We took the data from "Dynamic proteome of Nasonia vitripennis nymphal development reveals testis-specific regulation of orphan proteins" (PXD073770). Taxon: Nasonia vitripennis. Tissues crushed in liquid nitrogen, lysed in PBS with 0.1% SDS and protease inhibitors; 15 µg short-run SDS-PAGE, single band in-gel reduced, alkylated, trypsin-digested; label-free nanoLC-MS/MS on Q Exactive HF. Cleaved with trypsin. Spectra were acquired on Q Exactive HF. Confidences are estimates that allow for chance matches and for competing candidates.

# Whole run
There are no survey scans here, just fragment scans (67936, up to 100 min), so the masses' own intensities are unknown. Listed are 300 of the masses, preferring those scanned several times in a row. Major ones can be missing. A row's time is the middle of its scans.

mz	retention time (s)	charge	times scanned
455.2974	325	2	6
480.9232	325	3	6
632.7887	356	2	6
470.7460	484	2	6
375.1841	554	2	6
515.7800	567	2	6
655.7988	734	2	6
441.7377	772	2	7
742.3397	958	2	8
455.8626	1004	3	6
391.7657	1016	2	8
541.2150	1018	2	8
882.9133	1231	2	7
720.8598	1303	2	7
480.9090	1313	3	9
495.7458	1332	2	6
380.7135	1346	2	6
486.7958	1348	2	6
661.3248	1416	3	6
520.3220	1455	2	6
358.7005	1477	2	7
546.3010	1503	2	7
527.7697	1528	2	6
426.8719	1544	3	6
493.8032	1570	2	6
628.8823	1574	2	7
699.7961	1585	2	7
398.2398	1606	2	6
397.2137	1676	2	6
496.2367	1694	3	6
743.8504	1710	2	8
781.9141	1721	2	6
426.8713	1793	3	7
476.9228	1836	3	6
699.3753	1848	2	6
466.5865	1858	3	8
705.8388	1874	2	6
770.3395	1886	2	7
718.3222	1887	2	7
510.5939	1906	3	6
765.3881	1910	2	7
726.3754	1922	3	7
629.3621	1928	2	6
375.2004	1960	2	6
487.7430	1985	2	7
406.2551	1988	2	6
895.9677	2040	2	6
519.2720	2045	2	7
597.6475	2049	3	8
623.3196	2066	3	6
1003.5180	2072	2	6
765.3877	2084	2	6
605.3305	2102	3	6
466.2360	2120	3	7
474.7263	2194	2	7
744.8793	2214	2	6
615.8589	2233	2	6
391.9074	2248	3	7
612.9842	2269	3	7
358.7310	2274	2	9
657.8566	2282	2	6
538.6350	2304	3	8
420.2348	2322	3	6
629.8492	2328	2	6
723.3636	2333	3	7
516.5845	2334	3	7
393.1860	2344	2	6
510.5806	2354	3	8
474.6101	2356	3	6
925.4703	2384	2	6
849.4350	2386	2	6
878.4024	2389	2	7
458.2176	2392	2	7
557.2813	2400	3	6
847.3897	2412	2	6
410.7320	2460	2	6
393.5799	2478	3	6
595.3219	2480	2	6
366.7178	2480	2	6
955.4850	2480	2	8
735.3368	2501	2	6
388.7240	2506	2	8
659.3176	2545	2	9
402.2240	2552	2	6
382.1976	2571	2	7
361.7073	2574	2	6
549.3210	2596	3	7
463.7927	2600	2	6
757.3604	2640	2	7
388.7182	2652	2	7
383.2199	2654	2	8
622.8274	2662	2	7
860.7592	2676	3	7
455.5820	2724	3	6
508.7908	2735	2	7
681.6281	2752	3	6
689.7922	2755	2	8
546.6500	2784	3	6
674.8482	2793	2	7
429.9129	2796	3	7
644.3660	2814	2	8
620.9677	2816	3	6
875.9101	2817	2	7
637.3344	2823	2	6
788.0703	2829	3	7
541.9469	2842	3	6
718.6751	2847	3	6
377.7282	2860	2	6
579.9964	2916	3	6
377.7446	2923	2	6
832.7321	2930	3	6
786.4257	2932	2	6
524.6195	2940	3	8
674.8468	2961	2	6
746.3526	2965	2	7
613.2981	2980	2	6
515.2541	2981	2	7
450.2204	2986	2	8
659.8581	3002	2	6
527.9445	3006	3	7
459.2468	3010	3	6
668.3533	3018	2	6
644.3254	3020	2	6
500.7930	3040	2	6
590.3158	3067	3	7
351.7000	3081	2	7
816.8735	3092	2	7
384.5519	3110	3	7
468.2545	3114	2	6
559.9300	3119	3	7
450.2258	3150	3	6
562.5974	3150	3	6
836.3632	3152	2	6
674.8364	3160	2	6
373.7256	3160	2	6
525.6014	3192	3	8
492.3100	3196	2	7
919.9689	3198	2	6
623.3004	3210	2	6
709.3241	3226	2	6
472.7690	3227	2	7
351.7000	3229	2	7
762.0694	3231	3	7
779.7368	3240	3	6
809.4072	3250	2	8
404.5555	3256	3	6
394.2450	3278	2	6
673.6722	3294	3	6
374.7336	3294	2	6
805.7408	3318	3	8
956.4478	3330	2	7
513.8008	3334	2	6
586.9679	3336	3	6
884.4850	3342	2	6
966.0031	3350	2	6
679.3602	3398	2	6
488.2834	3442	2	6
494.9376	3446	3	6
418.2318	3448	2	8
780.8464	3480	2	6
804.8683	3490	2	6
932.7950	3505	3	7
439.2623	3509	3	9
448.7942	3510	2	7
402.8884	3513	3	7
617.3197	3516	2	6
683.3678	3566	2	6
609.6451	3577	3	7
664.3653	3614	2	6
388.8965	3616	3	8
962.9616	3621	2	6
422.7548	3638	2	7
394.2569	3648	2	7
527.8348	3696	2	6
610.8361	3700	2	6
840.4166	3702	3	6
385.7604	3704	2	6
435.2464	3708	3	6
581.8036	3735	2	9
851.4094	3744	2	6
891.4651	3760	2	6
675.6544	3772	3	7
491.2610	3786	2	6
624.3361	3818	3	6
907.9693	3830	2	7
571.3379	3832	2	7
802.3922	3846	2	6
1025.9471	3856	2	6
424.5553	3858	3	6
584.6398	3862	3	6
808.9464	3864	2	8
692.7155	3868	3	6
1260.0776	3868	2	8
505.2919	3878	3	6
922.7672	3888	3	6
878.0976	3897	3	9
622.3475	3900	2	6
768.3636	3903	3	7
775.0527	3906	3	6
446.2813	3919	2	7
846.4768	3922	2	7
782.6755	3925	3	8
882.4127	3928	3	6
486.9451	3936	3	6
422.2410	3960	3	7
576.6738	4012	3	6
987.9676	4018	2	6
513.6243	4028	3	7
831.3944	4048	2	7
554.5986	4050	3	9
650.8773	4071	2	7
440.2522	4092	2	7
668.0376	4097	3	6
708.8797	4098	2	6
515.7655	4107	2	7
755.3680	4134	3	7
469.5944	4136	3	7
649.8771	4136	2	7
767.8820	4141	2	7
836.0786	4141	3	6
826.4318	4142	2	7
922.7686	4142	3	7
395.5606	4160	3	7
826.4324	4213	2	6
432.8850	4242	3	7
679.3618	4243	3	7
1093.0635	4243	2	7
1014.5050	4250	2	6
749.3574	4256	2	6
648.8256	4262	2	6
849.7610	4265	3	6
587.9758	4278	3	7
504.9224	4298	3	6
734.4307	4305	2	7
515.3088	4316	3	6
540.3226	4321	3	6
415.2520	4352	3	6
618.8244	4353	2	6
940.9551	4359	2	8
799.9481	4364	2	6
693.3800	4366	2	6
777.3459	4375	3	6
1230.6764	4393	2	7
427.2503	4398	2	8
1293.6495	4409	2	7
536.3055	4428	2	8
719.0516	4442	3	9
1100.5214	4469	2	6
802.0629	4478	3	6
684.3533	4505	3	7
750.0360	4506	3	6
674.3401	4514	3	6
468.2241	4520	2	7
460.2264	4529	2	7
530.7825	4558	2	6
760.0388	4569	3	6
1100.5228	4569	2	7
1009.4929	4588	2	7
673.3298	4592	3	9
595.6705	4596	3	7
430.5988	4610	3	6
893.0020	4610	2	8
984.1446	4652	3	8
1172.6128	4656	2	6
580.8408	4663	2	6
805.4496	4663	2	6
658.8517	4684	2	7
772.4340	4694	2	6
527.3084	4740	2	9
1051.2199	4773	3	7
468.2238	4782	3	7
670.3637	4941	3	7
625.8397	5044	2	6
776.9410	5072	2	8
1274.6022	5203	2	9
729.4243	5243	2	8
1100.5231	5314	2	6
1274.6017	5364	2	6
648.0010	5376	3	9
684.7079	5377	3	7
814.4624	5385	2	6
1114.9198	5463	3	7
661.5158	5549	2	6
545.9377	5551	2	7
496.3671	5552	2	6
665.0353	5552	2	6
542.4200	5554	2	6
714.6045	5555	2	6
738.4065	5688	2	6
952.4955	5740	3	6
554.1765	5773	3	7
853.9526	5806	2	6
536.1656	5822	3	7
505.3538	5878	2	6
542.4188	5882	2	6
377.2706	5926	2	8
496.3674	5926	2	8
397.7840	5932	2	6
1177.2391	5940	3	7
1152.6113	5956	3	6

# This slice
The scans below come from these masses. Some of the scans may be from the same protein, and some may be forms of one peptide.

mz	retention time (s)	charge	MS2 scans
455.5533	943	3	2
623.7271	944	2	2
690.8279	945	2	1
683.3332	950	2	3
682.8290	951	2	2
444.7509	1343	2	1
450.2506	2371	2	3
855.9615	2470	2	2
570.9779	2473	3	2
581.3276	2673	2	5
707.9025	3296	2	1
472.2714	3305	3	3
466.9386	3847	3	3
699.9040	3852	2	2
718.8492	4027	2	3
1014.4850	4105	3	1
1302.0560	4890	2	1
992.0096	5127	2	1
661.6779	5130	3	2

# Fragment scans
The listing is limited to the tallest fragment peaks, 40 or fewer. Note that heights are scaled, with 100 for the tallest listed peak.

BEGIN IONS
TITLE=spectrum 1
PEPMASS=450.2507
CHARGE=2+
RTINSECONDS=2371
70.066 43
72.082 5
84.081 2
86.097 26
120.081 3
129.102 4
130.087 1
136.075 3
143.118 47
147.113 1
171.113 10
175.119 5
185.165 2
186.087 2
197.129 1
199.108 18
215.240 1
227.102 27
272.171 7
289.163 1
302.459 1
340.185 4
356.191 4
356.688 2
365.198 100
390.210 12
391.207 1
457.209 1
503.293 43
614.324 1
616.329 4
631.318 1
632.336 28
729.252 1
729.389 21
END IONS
Assignments: [(175.119, "y1 +R"), (289.163, "y2 +N"), (390.210, "y3 +T"), (503.293, "y4 +L"), (632.336, "y5 +E"), (729.389, "y6 +P"), (365.198, "y6(2+)"), (171.113, "b2 +GL"), (614.324, "y5-18"), (356.191, "y6-18(2+)"), (356.688, "y6-17(2+)"), (143.118, "a2"), (199.108, "internal PE-28"), (227.102, "internal PE"), (340.185, "internal LPE"), (70.066, "immonium P"), (86.097, "immonium L/I")]
Best match: GLPELTNR [0.99]

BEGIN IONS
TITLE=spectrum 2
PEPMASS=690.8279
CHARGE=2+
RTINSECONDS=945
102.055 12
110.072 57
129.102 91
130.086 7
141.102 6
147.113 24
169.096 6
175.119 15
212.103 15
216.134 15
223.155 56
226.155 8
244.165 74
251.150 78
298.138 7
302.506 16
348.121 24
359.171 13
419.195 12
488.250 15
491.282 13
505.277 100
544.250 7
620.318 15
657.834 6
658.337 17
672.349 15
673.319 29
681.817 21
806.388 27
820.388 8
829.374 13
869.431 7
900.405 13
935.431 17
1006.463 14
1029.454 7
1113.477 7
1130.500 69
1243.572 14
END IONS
Assignments: [(175.119, "y1 +R"), (829.374, "y6"), (900.405, "y7 +A"), (1029.454, "y8 +E"), (1130.500, "y9 +T"), (1243.572, "y10 +L"), (251.150, "b2 +HL"), (1113.477, "y9-17"), (223.155, "a2"), (681.817, "precursor-18(2+)"), (102.055, "immonium E"), (110.072, "immonium H")]
Best match: HLTEASNNHW(ox)R [0.70]

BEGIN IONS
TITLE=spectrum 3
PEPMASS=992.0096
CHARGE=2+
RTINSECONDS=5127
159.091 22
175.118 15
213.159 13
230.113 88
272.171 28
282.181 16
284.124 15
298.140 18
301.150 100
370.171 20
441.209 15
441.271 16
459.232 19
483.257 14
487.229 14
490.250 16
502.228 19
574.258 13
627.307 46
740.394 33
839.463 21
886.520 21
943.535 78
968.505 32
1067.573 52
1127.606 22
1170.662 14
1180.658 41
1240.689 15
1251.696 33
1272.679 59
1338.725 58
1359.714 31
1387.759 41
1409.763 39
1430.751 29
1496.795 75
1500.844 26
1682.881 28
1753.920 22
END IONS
Assignments: [(490.250, "y4"), (627.307, "y5 +H"), (740.394, "y6 +L"), (839.463, "y7 +V"), (968.505, "y8 +E"), (1067.573, "y9 +V"), (1180.658, "y10 +I"), (1251.696, "y11 +A"), (1338.725, "y12 +S"), (1409.763, "y13 +A"), (1496.795, "y14 +S"), (1682.881, "y15 +W"), (1753.920, "y16 +A"), (230.113, "b2 +TQ"), (301.150, "b3 +A"), (487.229, "b4 +W"), (574.258, "b5 +S"), (284.124, "b3-17"), (459.232, "a4"), (213.159, "internal IV"), (441.271, "internal IVEV"), (159.091, "immonium W")]
Best match: TQAWSASAIVEVLHDLDK [0.99]
Likely interfering peptide: DTVWVSC(cam)EGENPADIENIGPIQYIPR, 3+, precursor 991.47. Ions: y1 175.118, y2 272.171, b4 502.228, y7 886.520, y8 943.535, y10 1170.662

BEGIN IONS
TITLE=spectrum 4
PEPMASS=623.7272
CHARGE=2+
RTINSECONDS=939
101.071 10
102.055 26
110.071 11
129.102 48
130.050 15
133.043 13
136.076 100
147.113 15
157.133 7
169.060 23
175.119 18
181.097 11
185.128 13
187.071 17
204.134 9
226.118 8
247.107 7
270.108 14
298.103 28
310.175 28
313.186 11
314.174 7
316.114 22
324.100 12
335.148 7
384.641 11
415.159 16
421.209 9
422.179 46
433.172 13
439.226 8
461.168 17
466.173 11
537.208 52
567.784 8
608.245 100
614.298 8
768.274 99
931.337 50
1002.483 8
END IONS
Assignments: [(175.119, "y1 +R"), (335.148, "y2 +C(cam)"), (422.179, "y3 +S"), (537.208, "y4 +D"), (608.245, "y5 +A"), (768.274, "y6 +C(cam)"), (384.641, "y6(2+)"), (931.337, "y7 +Y"), (466.173, "y7(2+)"), (187.071, "b2 +EG"), (316.114, "b3 +E"), (169.060, "b2-18"), (298.103, "b3-18"), (461.168, "b4-18"), (102.055, "a1"), (324.100, "internal YC(cam)"), (133.043, "immonium C(cam)"), (136.076, "immonium Y")]
Best match: EGEYC(cam)ADSC(cam)R [0.99]

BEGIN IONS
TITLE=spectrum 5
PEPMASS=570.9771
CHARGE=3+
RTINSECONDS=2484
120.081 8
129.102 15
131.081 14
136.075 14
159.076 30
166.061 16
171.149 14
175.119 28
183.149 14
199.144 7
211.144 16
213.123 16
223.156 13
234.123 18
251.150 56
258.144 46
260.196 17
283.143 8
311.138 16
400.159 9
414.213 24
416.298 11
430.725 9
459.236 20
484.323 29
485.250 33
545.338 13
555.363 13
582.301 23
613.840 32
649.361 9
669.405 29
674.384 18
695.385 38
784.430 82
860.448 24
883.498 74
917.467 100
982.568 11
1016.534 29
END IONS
Assignments: [(175.119, "y1 +R"), (416.298, "y3 +LK"), (545.338, "y4 +E"), (674.384, "y5 +E"), (860.448, "y7 +GE"), (430.725, "y7(2+)"), (917.467, "y8 +G"), (459.236, "y8(2+)"), (1016.534, "y9 +V"), (613.840, "y11(2+) +PL"), (649.361, "y12(2+) +A"), (251.150, "b2 +LH"), (414.213, "b3 +Y"), (485.250, "b4 +A"), (582.301, "b5 +P"), (695.385, "b6 +L"), (234.123, "b4-18(2+)"), (223.156, "a2"), (183.149, "internal PL-28"), (211.144, "internal PL"), (136.075, "immonium Y")]
Best match: LHYAPLVGGEEELKR [0.99]

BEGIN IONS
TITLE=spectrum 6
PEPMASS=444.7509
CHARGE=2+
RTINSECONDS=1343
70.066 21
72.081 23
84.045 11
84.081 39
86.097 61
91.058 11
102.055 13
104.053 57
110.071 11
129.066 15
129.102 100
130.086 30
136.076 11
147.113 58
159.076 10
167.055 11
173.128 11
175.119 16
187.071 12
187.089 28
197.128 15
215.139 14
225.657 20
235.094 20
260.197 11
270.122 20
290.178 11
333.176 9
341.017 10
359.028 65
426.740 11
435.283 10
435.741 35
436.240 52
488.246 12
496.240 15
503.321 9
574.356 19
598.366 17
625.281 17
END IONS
Assignments: [(147.113, "y1 +K"), (260.197, "y2 +I"), (503.321, "y4 +DK"), (574.356, "y5 +A"), (129.102, "y1-18"), (130.086, "y1-17"), (435.741, "precursor-18(2+)"), (436.240, "precursor-17(2+)"), (84.045, "immonium Q-17"), (84.081, "immonium K-17"), (86.097, "immonium L/I")]
Best match: QWADKIK [0.95]

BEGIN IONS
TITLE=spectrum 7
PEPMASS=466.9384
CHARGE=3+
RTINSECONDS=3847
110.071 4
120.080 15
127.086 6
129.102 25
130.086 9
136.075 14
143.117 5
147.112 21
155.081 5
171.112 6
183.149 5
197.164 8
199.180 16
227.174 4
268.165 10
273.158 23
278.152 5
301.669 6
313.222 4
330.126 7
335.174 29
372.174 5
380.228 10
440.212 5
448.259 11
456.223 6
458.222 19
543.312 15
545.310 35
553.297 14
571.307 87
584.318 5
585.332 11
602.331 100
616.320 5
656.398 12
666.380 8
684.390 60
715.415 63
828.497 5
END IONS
Assignments: [(147.112, "y1 +K"), (278.152, "y2 +M"), (335.174, "y3 +G"), (448.259, "y4 +L"), (545.310, "y5 +P"), (273.158, "y5(2+)"), (602.331, "y6 +G"), (301.669, "y6(2+)"), (715.415, "y7 +L"), (828.497, "y8 +L"), (458.222, "b4"), (571.307, "b5 +I"), (684.390, "b6 +L"), (129.102, "y1-18"), (130.086, "y1-17"), (440.212, "b4-18"), (553.297, "b5-18"), (666.380, "b6-18"), (543.312, "a5"), (656.398, "a6"), (127.086, "internal GP-28"), (143.117, "internal LG-28"), (155.081, "internal GP"), (171.112, "internal LG"), (199.180, "internal IL-28"), (227.174, "internal IL"), (268.165, "internal LGP"), (330.126, "internal AEE"), (372.174, "internal EEI")]
Best match: KAEEILLGPLGMK [0.99]

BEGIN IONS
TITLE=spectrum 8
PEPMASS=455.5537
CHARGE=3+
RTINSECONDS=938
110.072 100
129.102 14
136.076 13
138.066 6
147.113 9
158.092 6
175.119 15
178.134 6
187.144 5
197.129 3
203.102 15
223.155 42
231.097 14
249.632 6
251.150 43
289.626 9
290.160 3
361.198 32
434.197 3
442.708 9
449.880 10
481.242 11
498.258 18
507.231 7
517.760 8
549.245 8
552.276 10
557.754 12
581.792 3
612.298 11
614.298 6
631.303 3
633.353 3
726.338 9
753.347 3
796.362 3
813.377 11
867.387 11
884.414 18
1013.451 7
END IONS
Assignments: [(175.119, "y1 +R"), (361.198, "y2 +W"), (498.258, "y3 +H"), (249.632, "y3(2+)"), (612.298, "y4 +N"), (726.338, "y5 +N"), (813.377, "y6 +S"), (884.414, "y7 +A"), (442.708, "y7(2+)"), (1013.451, "y8 +E"), (507.231, "y8(2+)"), (557.754, "y9(2+) +T"), (614.298, "y10(2+) +L"), (251.150, "b2 +HL"), (481.242, "b4 +TE"), (552.276, "b5 +A"), (753.347, "b7 +SN"), (867.387, "b8 +N"), (434.197, "b8(2+)"), (158.092, "y1-17"), (549.245, "y9-17(2+)"), (223.155, "a2"), (449.880, "precursor-17(3+)"), (203.102, "internal TE-28"), (231.097, "internal TE"), (110.072, "immonium H")]
Best match: HLTEASNNHWR [0.99]

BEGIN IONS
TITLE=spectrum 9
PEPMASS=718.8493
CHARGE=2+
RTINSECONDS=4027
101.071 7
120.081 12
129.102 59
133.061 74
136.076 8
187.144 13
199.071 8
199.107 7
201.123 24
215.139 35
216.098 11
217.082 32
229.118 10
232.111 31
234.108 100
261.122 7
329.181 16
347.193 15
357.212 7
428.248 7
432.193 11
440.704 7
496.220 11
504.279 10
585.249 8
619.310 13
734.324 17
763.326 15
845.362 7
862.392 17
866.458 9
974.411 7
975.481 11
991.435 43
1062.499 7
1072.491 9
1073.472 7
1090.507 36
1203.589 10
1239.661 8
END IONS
Assignments: [(133.061, "y1 +N"), (234.108, "y2 +T"), (347.193, "y3 +L"), (229.118, "b2 +DL"), (357.212, "b3 +K"), (504.279, "b4 +F"), (619.310, "b5 +D"), (432.193, "b7(2+) +DE"), (991.435, "b8 +Q"), (496.220, "b8(2+)"), (1090.507, "b9 +V"), (1203.589, "b10 +L"), (216.098, "y2-18"), (217.082, "y2-17"), (329.181, "y3-18"), (428.248, "y4-18"), (845.362, "b7-18"), (974.411, "b8-17"), (1072.491, "b9-18"), (1073.472, "b9-17"), (201.123, "a2"), (187.144, "internal LT-28"), (215.139, "internal LT"), (101.071, "immonium Q"), (120.081, "immonium F")]
Best match: DLKFDDEQVLTN [0.99]

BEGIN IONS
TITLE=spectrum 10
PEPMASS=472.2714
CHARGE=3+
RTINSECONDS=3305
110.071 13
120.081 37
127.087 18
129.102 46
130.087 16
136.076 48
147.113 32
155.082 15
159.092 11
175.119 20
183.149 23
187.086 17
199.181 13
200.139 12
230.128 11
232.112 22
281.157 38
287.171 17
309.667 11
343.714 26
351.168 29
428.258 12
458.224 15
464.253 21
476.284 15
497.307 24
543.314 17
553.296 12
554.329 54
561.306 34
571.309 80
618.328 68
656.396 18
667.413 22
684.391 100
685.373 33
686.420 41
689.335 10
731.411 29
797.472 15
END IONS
Relative to scan 7, the neutral mass is about 16.00 Da heavier. Recurring here: scan 7's b4, b5, b6 and y1. Moved by the same mass, divided by the ion's charge: scan 7's y3 to 351.168, y4 to 464.253, y5 to 561.306, y5(2+) to 281.157, y6 to 618.328.
Assignments: [(147.113, "y1 +K"), (351.168, "y3 +GM(ox)"), (464.253, "y4 +L"), (561.306, "y5 +P"), (281.157, "y5(2+)"), (618.328, "y6 +G"), (309.667, "y6(2+)"), (731.411, "y7 +L"), (200.139, "b2 +KA"), (458.224, "b4 +EE"), (571.309, "b5 +I"), (684.391, "b6 +L"), (797.472, "b7 +L"), (476.284, "b9(2+) +GP"), (129.102, "y1-18"), (130.087, "y1-17"), (287.171, "y3-64"), (497.307, "y5-64"), (554.329, "y6-64"), (667.413, "y7-64"), (553.296, "b5-18"), (543.314, "a5"), (656.396, "a6"), (127.087, "internal GP-28"), (155.082, "internal GP")]
Best match: KAEEILLGPLGM(ox)K [0.99]

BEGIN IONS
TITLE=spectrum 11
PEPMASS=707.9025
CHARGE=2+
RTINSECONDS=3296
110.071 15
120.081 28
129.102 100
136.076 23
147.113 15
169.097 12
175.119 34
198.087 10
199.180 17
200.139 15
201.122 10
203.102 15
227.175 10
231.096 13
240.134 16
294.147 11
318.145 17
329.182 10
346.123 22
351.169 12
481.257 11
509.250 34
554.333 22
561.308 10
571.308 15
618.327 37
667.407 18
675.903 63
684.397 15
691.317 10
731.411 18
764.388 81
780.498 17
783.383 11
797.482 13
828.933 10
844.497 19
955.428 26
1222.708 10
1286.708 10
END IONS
The same neutral mass as scan 10, at another charge and at about the same time. Recurring here: that scan's b5, b6, b7, y1, y3, y5, y6 and y7.
Assignments: [(147.113, "y1 +K"), (294.147, "y2 +M(ox)"), (351.169, "y3 +G"), (561.308, "y5 +PL"), (618.327, "y6 +G"), (731.411, "y7 +L"), (844.497, "y8 +L"), (1286.708, "y12"), (200.139, "b2 +KA"), (329.182, "b3 +E"), (571.308, "b5 +EI"), (684.397, "b6 +L"), (797.482, "b7 +L"), (129.102, "y1-18"), (554.333, "y6-64"), (780.498, "y8-64"), (1222.708, "y12-64"), (675.903, "precursor-64(2+)")]
Best match: KAEEILLGPLGM(ox)K [0.99]

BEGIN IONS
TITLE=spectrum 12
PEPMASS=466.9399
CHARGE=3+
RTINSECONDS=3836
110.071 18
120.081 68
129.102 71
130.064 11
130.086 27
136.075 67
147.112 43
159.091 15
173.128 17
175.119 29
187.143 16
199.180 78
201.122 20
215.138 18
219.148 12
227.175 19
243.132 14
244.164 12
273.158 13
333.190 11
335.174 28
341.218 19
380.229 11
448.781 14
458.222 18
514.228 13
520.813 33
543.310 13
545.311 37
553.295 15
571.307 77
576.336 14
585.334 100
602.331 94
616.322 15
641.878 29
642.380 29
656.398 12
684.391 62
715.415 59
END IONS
Same precursor as scan 7 and at about the same time. Recurring here: scan 7's b5, b6, y1, y3, y5, y5(2+), y6 and y7.
Assignments: [(147.112, "y1 +K"), (335.174, "y3 +GM"), (545.311, "y5 +PL"), (273.158, "y5(2+)"), (602.331, "y6 +G"), (715.415, "y7 +L"), (458.222, "b4"), (571.307, "b5 +I"), (684.391, "b6 +L"), (129.102, "y1-18"), (130.086, "y1-17"), (553.295, "b5-18"), (543.310, "a5"), (656.398, "a6")]
Best match: KAEEILLGPLGMK [0.99]

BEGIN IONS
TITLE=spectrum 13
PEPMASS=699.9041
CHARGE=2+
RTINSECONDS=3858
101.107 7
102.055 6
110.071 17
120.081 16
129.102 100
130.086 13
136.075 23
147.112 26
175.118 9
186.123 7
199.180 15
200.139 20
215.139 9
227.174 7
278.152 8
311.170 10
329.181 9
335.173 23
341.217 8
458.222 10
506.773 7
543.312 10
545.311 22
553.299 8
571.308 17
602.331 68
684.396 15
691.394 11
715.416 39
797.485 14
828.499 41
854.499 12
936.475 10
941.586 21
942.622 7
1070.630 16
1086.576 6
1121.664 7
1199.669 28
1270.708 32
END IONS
Same neutral mass as scan 7, in a different charge state and at about the same time. Shared peaks include scan 7's b6, y1, y2, y3, y5, y6, y7 and y8.
Assignments: [(147.112, "y1 +K"), (278.152, "y2 +M"), (335.173, "y3 +G"), (545.311, "y5 +PL"), (602.331, "y6 +G"), (715.416, "y7 +L"), (828.499, "y8 +L"), (941.586, "y9 +I"), (1070.630, "y10 +E"), (1199.669, "y11 +E"), (1270.708, "y12 +A"), (200.139, "b2 +KA"), (329.181, "b3 +E"), (458.222, "b4 +E"), (571.308, "b5 +I"), (684.396, "b6 +L"), (797.485, "b7 +L"), (854.499, "b8 +G"), (1121.664, "b11 +PLG"), (129.102, "y1-18"), (130.086, "y1-17"), (311.170, "b3-18"), (553.299, "b5-18"), (101.107, "a1"), (543.312, "a5"), (691.394, "precursor-17(2+)"), (199.180, "internal IL-28"), (227.174, "internal IL"), (102.055, "immonium E")]
Best match: KAEEILLGPLGMK [0.99]

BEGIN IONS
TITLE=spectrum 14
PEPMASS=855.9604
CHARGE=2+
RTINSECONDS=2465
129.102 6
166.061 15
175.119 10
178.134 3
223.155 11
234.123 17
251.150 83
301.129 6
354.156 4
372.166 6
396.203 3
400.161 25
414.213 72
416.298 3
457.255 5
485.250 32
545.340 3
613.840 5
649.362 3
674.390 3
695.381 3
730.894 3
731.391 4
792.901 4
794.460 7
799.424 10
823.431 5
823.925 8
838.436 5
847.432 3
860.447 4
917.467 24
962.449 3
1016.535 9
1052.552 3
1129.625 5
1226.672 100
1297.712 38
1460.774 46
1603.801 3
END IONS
The same neutral mass as scan 5, at another charge and at about the same time. Shared peaks include scan 5's y3, y4, y5, y7, y8, y9, y11(2+) and y12(2+).
Assignments: [(175.119, "y1 +R"), (416.298, "y3 +LK"), (545.340, "y4 +E"), (674.390, "y5 +E"), (860.447, "y7 +GE"), (917.467, "y8 +G"), (1016.535, "y9 +V"), (1129.625, "y10 +L"), (1226.672, "y11 +P"), (613.840, "y11(2+)"), (1297.712, "y12 +A"), (649.362, "y12(2+)"), (1460.774, "y13 +Y"), (730.894, "y13(2+)"), (799.424, "y14(2+) +H"), (251.150, "b2 +LH"), (414.213, "b3 +Y"), (485.250, "b4 +A"), (695.381, "b6 +PL"), (794.460, "b7 +V"), (396.203, "b3-18"), (223.155, "a2"), (457.255, "a4"), (301.129, "internal HY"), (372.166, "internal HYA"), (731.391, "y13(2+) isotope")]
Best match: LHYAPLVGGEEELKR [0.99]

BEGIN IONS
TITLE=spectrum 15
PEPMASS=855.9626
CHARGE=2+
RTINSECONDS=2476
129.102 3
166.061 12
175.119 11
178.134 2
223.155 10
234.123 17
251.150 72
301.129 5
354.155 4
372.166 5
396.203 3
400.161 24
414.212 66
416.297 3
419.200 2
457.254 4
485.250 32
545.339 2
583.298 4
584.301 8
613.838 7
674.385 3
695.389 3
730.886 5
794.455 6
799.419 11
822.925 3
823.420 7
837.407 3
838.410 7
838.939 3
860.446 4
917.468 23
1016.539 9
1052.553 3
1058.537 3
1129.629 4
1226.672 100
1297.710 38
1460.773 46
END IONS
Same neutral mass as scan 5, at another charge and at about the same time. Recurring here: scan 5's y1, y3, y4, y5, y7, y8, y9 and y11(2+).
Assignments: [(175.119, "y1 +R"), (416.297, "y3 +LK"), (545.339, "y4 +E"), (674.385, "y5 +E"), (860.446, "y7 +GE"), (917.468, "y8 +G"), (1016.539, "y9 +V"), (1129.629, "y10 +L"), (1226.672, "y11 +P"), (613.838, "y11(2+)"), (1297.710, "y12 +A"), (1460.773, "y13 +Y"), (730.886, "y13(2+)"), (799.419, "y14(2+) +H"), (251.150, "b2 +LH"), (414.212, "b3 +Y"), (485.250, "b4 +A"), (695.389, "b6 +PL"), (794.455, "b7 +V"), (396.203, "b3-18"), (223.155, "a2"), (457.254, "a4"), (301.129, "internal HY"), (372.166, "internal HYA")]
Best match: LHYAPLVGGEEELKR [0.99]

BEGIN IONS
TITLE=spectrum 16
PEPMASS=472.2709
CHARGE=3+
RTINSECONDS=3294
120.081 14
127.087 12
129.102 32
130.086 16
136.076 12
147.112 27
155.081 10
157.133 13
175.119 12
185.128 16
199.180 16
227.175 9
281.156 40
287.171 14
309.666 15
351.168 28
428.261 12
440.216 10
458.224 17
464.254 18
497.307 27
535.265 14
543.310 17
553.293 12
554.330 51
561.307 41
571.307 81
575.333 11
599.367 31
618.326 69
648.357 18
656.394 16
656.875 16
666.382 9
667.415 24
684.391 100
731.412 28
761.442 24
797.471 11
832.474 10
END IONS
Same neutral mass as scan 11, at another charge and at about the same time. Recurring here: that scan's b5, b6, b7, y1, y3, y5, y6 and y7.
Assignments: [(147.112, "y1 +K"), (351.168, "y3 +GM(ox)"), (464.254, "y4 +L"), (561.307, "y5 +P"), (281.156, "y5(2+)"), (618.326, "y6 +G"), (309.666, "y6(2+)"), (731.412, "y7 +L"), (458.224, "b4"), (571.307, "b5 +I"), (684.391, "b6 +L"), (797.471, "b7 +L"), (129.102, "y1-18"), (130.086, "y1-17"), (287.171, "y3-64"), (497.307, "y5-64"), (554.330, "y6-64"), (667.415, "y7-64"), (440.216, "b4-18"), (553.293, "b5-18"), (666.382, "b6-18"), (543.310, "a5"), (656.394, "a6"), (127.087, "internal GP-28"), (155.081, "internal GP"), (199.180, "internal IL-28"), (227.175, "internal IL")]
Best match: KAEEILLGPLGM(ox)K [0.99]

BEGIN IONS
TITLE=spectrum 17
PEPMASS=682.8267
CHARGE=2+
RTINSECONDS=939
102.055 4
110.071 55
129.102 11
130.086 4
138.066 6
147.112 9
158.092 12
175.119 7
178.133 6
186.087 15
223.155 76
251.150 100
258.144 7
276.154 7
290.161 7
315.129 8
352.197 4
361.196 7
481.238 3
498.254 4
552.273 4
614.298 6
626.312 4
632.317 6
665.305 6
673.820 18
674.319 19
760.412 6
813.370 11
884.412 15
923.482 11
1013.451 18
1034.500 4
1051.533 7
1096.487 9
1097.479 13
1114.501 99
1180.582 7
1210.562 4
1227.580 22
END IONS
The same neutral mass as scan 8, at another charge and at about the same time. The peaks in common include scan 8's b5, y1, y2, y3, y6, y7, y8 and y10(2+).
Assignments: [(175.119, "y1 +R"), (361.196, "y2 +W"), (498.254, "y3 +H"), (813.370, "y6 +SNN"), (884.412, "y7 +A"), (1013.451, "y8 +E"), (1114.501, "y9 +T"), (1227.580, "y10 +L"), (614.298, "y10(2+)"), (251.150, "b2 +HL"), (352.197, "b3 +T"), (481.238, "b4 +E"), (552.273, "b5 +A"), (158.092, "y1-17"), (1096.487, "y9-18"), (1097.479, "y9-17"), (1210.562, "y10-17"), (223.155, "a2"), (673.820, "precursor-18(2+)"), (674.319, "precursor-17(2+)"), (102.055, "immonium E"), (110.071, "immonium H")]
Best match: HLTEASNNHWR [0.99]
Likely interfering peptide: NAEQYKEQVEK, 2+, precursor 683.34. Ions: y1 147.112, b2 186.087, y2 276.154, b3 315.129, y6 760.412, y7 923.482, y8 1051.533, y9 1180.582

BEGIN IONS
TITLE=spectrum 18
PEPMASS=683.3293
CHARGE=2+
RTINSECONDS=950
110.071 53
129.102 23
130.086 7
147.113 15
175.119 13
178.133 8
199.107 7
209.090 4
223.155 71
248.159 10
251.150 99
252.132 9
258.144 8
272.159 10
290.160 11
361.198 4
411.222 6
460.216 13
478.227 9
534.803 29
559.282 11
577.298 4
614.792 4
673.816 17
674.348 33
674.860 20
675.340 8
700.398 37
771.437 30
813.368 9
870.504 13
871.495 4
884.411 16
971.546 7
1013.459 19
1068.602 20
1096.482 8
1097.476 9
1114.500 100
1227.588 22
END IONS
Assignments: [(175.119, "y1 +R"), (361.198, "y2 +W"), (813.368, "y6"), (884.411, "y7 +A"), (1013.459, "y8 +E"), (1114.500, "y9 +T"), (1227.588, "y10 +L"), (251.150, "b2 +HL"), (1096.482, "y9-18"), (1097.476, "y9-17"), (223.155, "a2"), (673.816, "precursor-18(2+)"), (110.071, "immonium H")]
Best match: HLTEASNNHWR as its M+1 isotope [0.99]

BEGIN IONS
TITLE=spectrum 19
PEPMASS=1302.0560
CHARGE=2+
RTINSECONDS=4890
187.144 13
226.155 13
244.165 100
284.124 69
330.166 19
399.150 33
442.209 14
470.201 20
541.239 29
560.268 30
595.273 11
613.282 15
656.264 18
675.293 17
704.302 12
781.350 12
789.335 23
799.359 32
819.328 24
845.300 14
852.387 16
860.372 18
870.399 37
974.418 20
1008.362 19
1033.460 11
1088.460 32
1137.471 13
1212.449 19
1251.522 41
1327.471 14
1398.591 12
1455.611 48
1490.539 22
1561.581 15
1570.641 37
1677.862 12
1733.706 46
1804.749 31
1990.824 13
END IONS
Assignments: [(244.165, "y2 +PK"), (560.268, "y5 +SND"), (675.293, "y6 +D"), (789.335, "y7 +N"), (860.372, "y8 +A"), (974.418, "y9 +N"), (1088.460, "y10 +N"), (1251.522, "y11 +Y"), (1398.591, "y12 +F"), (1455.611, "y13 +G"), (1570.641, "y14 +D"), (1733.706, "y15 +Y"), (1804.749, "y16 +A"), (1990.824, "y17 +W"), (1137.471, "y20(2+) +PAD"), (330.166, "b3 +TLD"), (613.282, "b6 +PAD"), (799.359, "b7 +W"), (870.399, "b8 +A"), (1033.460, "b9 +Y"), (226.155, "y2-18"), (595.273, "b6-18"), (781.350, "b7-18"), (852.387, "b8-18"), (187.144, "a2"), (284.124, "internal DPA"), (399.150, "internal DPAD"), (470.201, "internal PADW"), (541.239, "internal PADWA"), (704.302, "internal PADWAY")]
Best match: TLDPADWAYDGFYNNANDSNDPK [0.99]

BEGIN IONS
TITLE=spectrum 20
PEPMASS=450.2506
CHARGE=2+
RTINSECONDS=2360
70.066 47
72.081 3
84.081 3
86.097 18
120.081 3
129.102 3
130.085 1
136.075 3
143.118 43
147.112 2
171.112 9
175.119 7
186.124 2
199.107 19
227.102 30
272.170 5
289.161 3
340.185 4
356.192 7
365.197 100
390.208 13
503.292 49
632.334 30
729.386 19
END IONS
Same precursor as scan 1 and at about the same time. The peaks in common include that scan's b2, y1, y2, y3, y4, y5, y6 and y6(2+).
Assignments: [(175.119, "y1 +R"), (289.161, "y2 +N"), (390.208, "y3 +T"), (503.292, "y4 +L"), (632.334, "y5 +E"), (729.386, "y6 +P"), (365.197, "y6(2+)"), (171.112, "b2 +GL"), (356.192, "y6-18(2+)"), (143.118, "a2"), (199.107, "internal PE-28"), (227.102, "internal PE"), (340.185, "internal LPE"), (70.066, "immonium P"), (86.097, "immonium L/I")]
Best match: GLPELTNR [0.99]

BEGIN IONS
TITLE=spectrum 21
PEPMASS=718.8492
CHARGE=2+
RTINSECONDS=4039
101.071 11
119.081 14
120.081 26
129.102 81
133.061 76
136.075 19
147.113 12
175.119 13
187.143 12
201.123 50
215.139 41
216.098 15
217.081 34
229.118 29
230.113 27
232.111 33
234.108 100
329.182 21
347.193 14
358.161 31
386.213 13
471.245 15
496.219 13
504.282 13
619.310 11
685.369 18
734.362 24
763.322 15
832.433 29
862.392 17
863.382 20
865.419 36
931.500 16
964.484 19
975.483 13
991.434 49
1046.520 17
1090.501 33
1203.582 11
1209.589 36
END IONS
Same precursor as scan 9 and at about the same time. The peaks in common include scan 9's b5, b8, b8(2+), b9, b10, y1, y2 and y3.
Assignments: [(133.061, "y1 +N"), (234.108, "y2 +T"), (347.193, "y3 +L"), (229.118, "b2 +DL"), (504.282, "b4 +KF"), (619.310, "b5 +D"), (863.382, "b7 +DE"), (991.434, "b8 +Q"), (496.219, "b8(2+)"), (1090.501, "b9 +V"), (1203.582, "b10 +L"), (216.098, "y2-18"), (217.081, "y2-17"), (329.182, "y3-18"), (201.123, "a2"), (187.143, "internal LT-28"), (215.139, "internal LT"), (101.071, "immonium Q"), (120.081, "immonium F")]
Best match: DLKFDDEQVLTN [0.99]

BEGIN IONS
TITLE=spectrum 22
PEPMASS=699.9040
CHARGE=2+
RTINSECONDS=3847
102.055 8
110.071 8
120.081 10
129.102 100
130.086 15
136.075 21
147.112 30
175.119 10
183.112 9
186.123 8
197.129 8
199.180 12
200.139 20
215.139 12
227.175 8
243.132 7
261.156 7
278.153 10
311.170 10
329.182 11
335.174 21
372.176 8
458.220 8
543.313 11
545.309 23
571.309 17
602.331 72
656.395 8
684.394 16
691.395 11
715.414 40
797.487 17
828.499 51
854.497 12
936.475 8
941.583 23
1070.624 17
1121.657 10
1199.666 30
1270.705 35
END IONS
Same neutral mass as scan 7, in a different charge state and at about the same time. Recurring here: that scan's b6, y1, y2, y3, y5, y6, y7 and y8.
Assignments: [(147.112, "y1 +K"), (278.153, "y2 +M"), (335.174, "y3 +G"), (545.309, "y5 +PL"), (602.331, "y6 +G"), (715.414, "y7 +L"), (828.499, "y8 +L"), (941.583, "y9 +I"), (1070.624, "y10 +E"), (1199.666, "y11 +E"), (1270.705, "y12 +A"), (200.139, "b2 +KA"), (329.182, "b3 +E"), (458.220, "b4 +E"), (571.309, "b5 +I"), (684.394, "b6 +L"), (854.497, "b8 +LG"), (1121.657, "b11 +PLG"), (129.102, "y1-18"), (130.086, "y1-17"), (183.112, "b2-17"), (311.170, "b3-18"), (543.313, "a5"), (656.395, "a6"), (691.395, "precursor-17(2+)"), (199.180, "internal IL-28"), (215.139, "internal EI-28"), (227.175, "internal IL"), (243.132, "internal EI"), (372.176, "internal EEI"), (102.055, "immonium E")]
Best match: KAEEILLGPLGMK [0.99]

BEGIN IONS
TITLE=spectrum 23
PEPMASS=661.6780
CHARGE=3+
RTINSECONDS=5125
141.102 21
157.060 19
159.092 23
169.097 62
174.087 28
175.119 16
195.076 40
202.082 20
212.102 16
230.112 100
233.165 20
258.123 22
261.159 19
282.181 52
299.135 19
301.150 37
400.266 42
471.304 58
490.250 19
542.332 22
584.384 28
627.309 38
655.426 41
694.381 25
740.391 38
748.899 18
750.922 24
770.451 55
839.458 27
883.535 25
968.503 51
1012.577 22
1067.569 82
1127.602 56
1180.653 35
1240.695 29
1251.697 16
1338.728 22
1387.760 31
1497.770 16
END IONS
The same neutral mass as scan 3, in a different charge state and at about the same time. Shared peaks include scan 3's y5, y6, y7, y8, y9, y10, y11 and y12.
Assignments: [(490.250, "y4"), (627.309, "y5 +H"), (740.391, "y6 +L"), (839.458, "y7 +V"), (968.503, "y8 +E"), (1067.569, "y9 +V"), (1180.653, "y10 +I"), (1251.697, "y11 +A"), (1338.728, "y12 +S"), (748.899, "y14(2+) +SA"), (230.112, "b2 +TQ"), (301.150, "b3 +A"), (212.102, "b2-18"), (159.092, "immonium W")]
Best match: TQAWSASAIVEVLHDLDK [0.99]
Likely interfering peptide: NSPAIIFIDELDAIAPKR, 3+, precursor 661.70. Ions: y1 175.119, b2 202.082, b3 299.135, y3 400.266, y4 471.304, y5 584.384, y6 655.426, y7 770.451, y8 883.535, y9 1012.577, y10 1127.602, y12 1387.760

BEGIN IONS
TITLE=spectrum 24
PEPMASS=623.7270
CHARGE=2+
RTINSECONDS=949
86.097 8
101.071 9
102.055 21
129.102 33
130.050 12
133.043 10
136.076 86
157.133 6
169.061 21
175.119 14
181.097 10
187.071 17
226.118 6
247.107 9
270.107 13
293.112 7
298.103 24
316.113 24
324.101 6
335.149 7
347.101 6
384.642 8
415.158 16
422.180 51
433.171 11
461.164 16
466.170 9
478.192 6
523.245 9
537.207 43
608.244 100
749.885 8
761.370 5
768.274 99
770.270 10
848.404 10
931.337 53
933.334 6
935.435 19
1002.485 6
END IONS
Same precursor as scan 4 and at about the same time. Recurring here: that scan's y2, y3, y4, y5, y6, y6(2+), y7 and y7(2+).
Assignments: [(175.119, "y1 +R"), (335.149, "y2 +C(cam)"), (422.180, "y3 +S"), (537.207, "y4 +D"), (608.244, "y5 +A"), (768.274, "y6 +C(cam)"), (384.642, "y6(2+)"), (931.337, "y7 +Y"), (466.170, "y7(2+)"), (187.071, "b2 +EG"), (316.113, "b3 +E"), (169.061, "b2-18"), (298.103, "b3-18"), (461.164, "b4-18"), (102.055, "a1"), (293.112, "internal EY"), (324.101, "internal YC(cam)"), (347.101, "internal C(cam)AD"), (133.043, "immonium C(cam)"), (136.076, "immonium Y")]
Best match: EGEYC(cam)ADSC(cam)R [0.99]

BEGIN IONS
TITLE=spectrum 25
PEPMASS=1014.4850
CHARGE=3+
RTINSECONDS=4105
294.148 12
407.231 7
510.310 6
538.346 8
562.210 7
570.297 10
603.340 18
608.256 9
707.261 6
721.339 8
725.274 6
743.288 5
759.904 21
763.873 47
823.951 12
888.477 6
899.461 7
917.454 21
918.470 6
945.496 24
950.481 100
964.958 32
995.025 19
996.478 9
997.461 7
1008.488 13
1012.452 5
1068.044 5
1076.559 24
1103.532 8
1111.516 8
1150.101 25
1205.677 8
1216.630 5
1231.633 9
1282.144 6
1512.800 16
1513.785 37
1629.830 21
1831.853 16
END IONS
Assignments: [(538.346, "y4"), (510.310, "y8(2+)"), (1205.677, "y10 +GE"), (603.340, "y10(2+)"), (759.904, "y13(2+) +PTD"), (823.951, "y14(2+) +K"), (888.477, "y15(2+) +E"), (945.496, "y16(2+) +N"), (995.025, "y17(2+) +V"), (1076.559, "y18(2+) +Y"), (1150.101, "y19(2+) +F"), (1231.633, "y20(2+) +Y"), (1282.144, "y21(2+) +T"), (743.288, "b6"), (1068.044, "y18-17(2+)"), (562.210, "b5-18"), (725.274, "b6-18"), (1008.488, "precursor-18(3+)")]
Best match: ESFDTYFYVNEKPTDGELRPDLIHR [0.90]

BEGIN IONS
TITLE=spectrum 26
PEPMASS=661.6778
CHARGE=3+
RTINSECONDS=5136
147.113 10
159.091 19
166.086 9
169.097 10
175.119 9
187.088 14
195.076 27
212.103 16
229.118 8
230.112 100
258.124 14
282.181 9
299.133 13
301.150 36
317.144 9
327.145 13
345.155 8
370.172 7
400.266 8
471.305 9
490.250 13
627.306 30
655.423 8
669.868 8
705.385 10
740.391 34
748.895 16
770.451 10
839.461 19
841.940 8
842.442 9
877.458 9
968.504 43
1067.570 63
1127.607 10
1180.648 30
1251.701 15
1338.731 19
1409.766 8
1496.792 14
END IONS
The same precursor as scan 23 and at about the same time. Shared peaks include that scan's y6, y7, y8, y9, y10, y11, y12 and y14(2+).
Assignments: [(147.113, "y1 +K"), (490.250, "y4 +DLD"), (627.306, "y5 +H"), (740.391, "y6 +L"), (839.461, "y7 +V"), (968.504, "y8 +E"), (1067.570, "y9 +V"), (1180.648, "y10 +I"), (1251.701, "y11 +A"), (1338.731, "y12 +S"), (669.868, "y12(2+)"), (1409.766, "y13 +A"), (705.385, "y13(2+)"), (1496.792, "y14 +S"), (748.895, "y14(2+)"), (841.940, "y15(2+) +W"), (877.458, "y16(2+) +A"), (230.112, "b2 +TQ"), (301.150, "b3 +A"), (212.103, "b2-18"), (229.118, "internal VE"), (258.124, "internal AW"), (317.144, "internal SASA"), (327.145, "internal AWS-18"), (345.155, "internal AWS"), (159.091, "immonium W"), (842.442, "y15(2+) isotope")]
Best match: TQAWSASAIVEVLHDLDK [0.99]
Likely interfering peptide: NSPAIIFIDELDAIAPKR, 3+, precursor 661.70. Ions: y1 175.119, b3 299.133, b4 370.172, y3 400.266, y4 471.305, y6 655.423, y7 770.451, y10 1127.607

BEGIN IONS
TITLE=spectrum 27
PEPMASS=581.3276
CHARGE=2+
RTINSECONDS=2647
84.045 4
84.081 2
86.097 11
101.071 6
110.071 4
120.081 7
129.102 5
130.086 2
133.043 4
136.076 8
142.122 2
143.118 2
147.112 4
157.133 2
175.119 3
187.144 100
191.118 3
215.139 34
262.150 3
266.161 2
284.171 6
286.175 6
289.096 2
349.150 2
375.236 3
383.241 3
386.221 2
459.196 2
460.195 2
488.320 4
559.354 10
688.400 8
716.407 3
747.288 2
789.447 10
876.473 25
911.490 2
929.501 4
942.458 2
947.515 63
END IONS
Assignments: [(175.119, "y1 +R"), (262.150, "y2 +S"), (375.236, "y3 +I"), (488.320, "y4 +I"), (559.354, "y5 +A"), (688.400, "y6 +E"), (789.447, "y7 +T"), (876.473, "y8 +S"), (947.515, "y9 +A"), (215.139, "b2 +TI"), (286.175, "b3 +A"), (386.221, "y7-18(2+)"), (929.501, "y9-18"), (187.144, "a2"), (84.045, "immonium E-18"), (86.097, "immonium L/I")]
Best match: TIASTEAIISR [0.99]

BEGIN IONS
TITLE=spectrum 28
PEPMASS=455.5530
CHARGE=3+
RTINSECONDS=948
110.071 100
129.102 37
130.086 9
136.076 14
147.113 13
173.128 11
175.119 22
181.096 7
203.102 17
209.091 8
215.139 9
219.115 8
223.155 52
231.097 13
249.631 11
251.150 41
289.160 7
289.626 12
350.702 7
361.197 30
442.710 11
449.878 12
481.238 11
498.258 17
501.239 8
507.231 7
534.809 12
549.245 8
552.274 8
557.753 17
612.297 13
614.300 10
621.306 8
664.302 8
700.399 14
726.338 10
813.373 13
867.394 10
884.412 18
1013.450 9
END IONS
The same neutral mass as scan 17, at another charge and at about the same time. Shared peaks include that scan's b5, y1, y2, y3, y6, y7, y8 and y10(2+).
Assignments: [(175.119, "y1 +R"), (361.197, "y2 +W"), (498.258, "y3 +H"), (249.631, "y3(2+)"), (612.297, "y4 +N"), (726.338, "y5 +N"), (813.373, "y6 +S"), (884.412, "y7 +A"), (442.710, "y7(2+)"), (1013.450, "y8 +E"), (507.231, "y8(2+)"), (557.753, "y9(2+) +T"), (614.300, "y10(2+) +L"), (251.150, "b2 +HL"), (481.238, "b4 +TE"), (552.274, "b5 +A"), (867.394, "b8 +SNN"), (549.245, "y9-17(2+)"), (621.306, "b6-18"), (223.155, "a2"), (449.878, "precursor-17(3+)"), (203.102, "internal TE-28"), (215.139, "internal LT"), (231.097, "internal TE"), (110.071, "immonium H")]
Best match: HLTEASNNHWR [0.99]

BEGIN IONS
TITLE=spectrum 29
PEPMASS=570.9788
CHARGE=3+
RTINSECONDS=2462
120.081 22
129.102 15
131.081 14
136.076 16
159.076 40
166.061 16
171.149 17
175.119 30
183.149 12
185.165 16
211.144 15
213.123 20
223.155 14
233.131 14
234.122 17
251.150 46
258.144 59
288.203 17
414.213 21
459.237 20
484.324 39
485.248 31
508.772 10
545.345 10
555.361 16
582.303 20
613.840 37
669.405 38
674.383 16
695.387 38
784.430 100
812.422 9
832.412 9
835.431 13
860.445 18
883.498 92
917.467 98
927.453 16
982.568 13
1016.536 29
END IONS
The same neutral mass as scan 15, in a different charge state and at about the same time. The peaks in common include that scan's b6, y1, y4, y5, y7, y8, y9 and y11(2+).
Assignments: [(175.119, "y1 +R"), (545.345, "y4 +ELK"), (674.383, "y5 +E"), (860.445, "y7 +GE"), (917.467, "y8 +G"), (459.237, "y8(2+)"), (1016.536, "y9 +V"), (508.772, "y9(2+)"), (613.840, "y11(2+) +PL"), (251.150, "b2 +LH"), (414.213, "b3 +Y"), (485.248, "b4 +A"), (582.303, "b5 +P"), (695.387, "b6 +L"), (234.122, "b4-18(2+)"), (223.155, "a2"), (183.149, "internal PL-28"), (211.144, "internal PL"), (136.076, "immonium Y")]
Best match: LHYAPLVGGEEELKR [0.99]

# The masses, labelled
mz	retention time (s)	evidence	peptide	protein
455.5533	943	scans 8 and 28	HLTEASNNHWR	Glycogen debranching enzyme (A0A7M7IZC2)
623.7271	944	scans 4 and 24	EGEYC(cam)ADSC(cam)R	Glycogen debranching enzyme (A0A7M7IZC2)
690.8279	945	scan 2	HLTEASNNHW(ox)R (uncertain)	Glycogen debranching enzyme (A0A7M7IZC2), if the peptide is right
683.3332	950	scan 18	HLTEASNNHWR as its M+1 isotope	Glycogen debranching enzyme (A0A7M7IZC2)
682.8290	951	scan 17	HLTEASNNHWR	Glycogen debranching enzyme (A0A7M7IZC2)
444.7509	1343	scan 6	QWADKIK	Glycogen debranching enzyme (A0A7M7IZC2)
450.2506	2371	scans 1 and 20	GLPELTNR	Glycogen debranching enzyme (A0A7M7IZC2)
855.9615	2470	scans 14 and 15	LHYAPLVGGEEELKR	Glycogen debranching enzyme (A0A7M7IZC2)
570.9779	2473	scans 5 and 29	LHYAPLVGGEEELKR	Glycogen debranching enzyme (A0A7M7IZC2)
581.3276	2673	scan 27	TIASTEAIISR	Glycogen debranching enzyme (A0A7M7IZC2)
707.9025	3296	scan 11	KAEEILLGPLGM(ox)K	Glycogen debranching enzyme (A0A7M7IZC2)
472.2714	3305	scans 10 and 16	KAEEILLGPLGM(ox)K	Glycogen debranching enzyme (A0A7M7IZC2)
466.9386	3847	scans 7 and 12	KAEEILLGPLGMK	Glycogen debranching enzyme (A0A7M7IZC2)
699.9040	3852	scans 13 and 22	KAEEILLGPLGMK	Glycogen debranching enzyme (A0A7M7IZC2)
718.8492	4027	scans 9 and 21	DLKFDDEQVLTN	Glycogen debranching enzyme (A0A7M7IZC2)
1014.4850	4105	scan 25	ESFDTYFYVNEKPTDGELRPDLIHR	Glycogen debranching enzyme (A0A7M7IZC2)
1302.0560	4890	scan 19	TLDPADWAYDGFYNNANDSNDPK	Glycogen debranching enzyme (A0A7M7IZC2)
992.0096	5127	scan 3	TQAWSASAIVEVLHDLDK	Glycogen debranching enzyme (A0A7M7IZC2)
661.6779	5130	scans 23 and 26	TQAWSASAIVEVLHDLDK	Glycogen debranching enzyme (A0A7M7IZC2)

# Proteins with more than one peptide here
- Scans 1, 3, 4, 5, 6, 7, 8, 9, 10, 11, 12, 13, 14, 15, 16, 17, 18, 19, 20, 21, 22, 23, 24, 25, 26, 27, 28 and 29: 11 peptides of Glycogen debranching enzyme (A0A7M7IZC2). These scans cover residues 1399-1430, 1475-1510, 1535-1607 and 1611-1622 of its 1622 residues. Scan 2 may belong here too.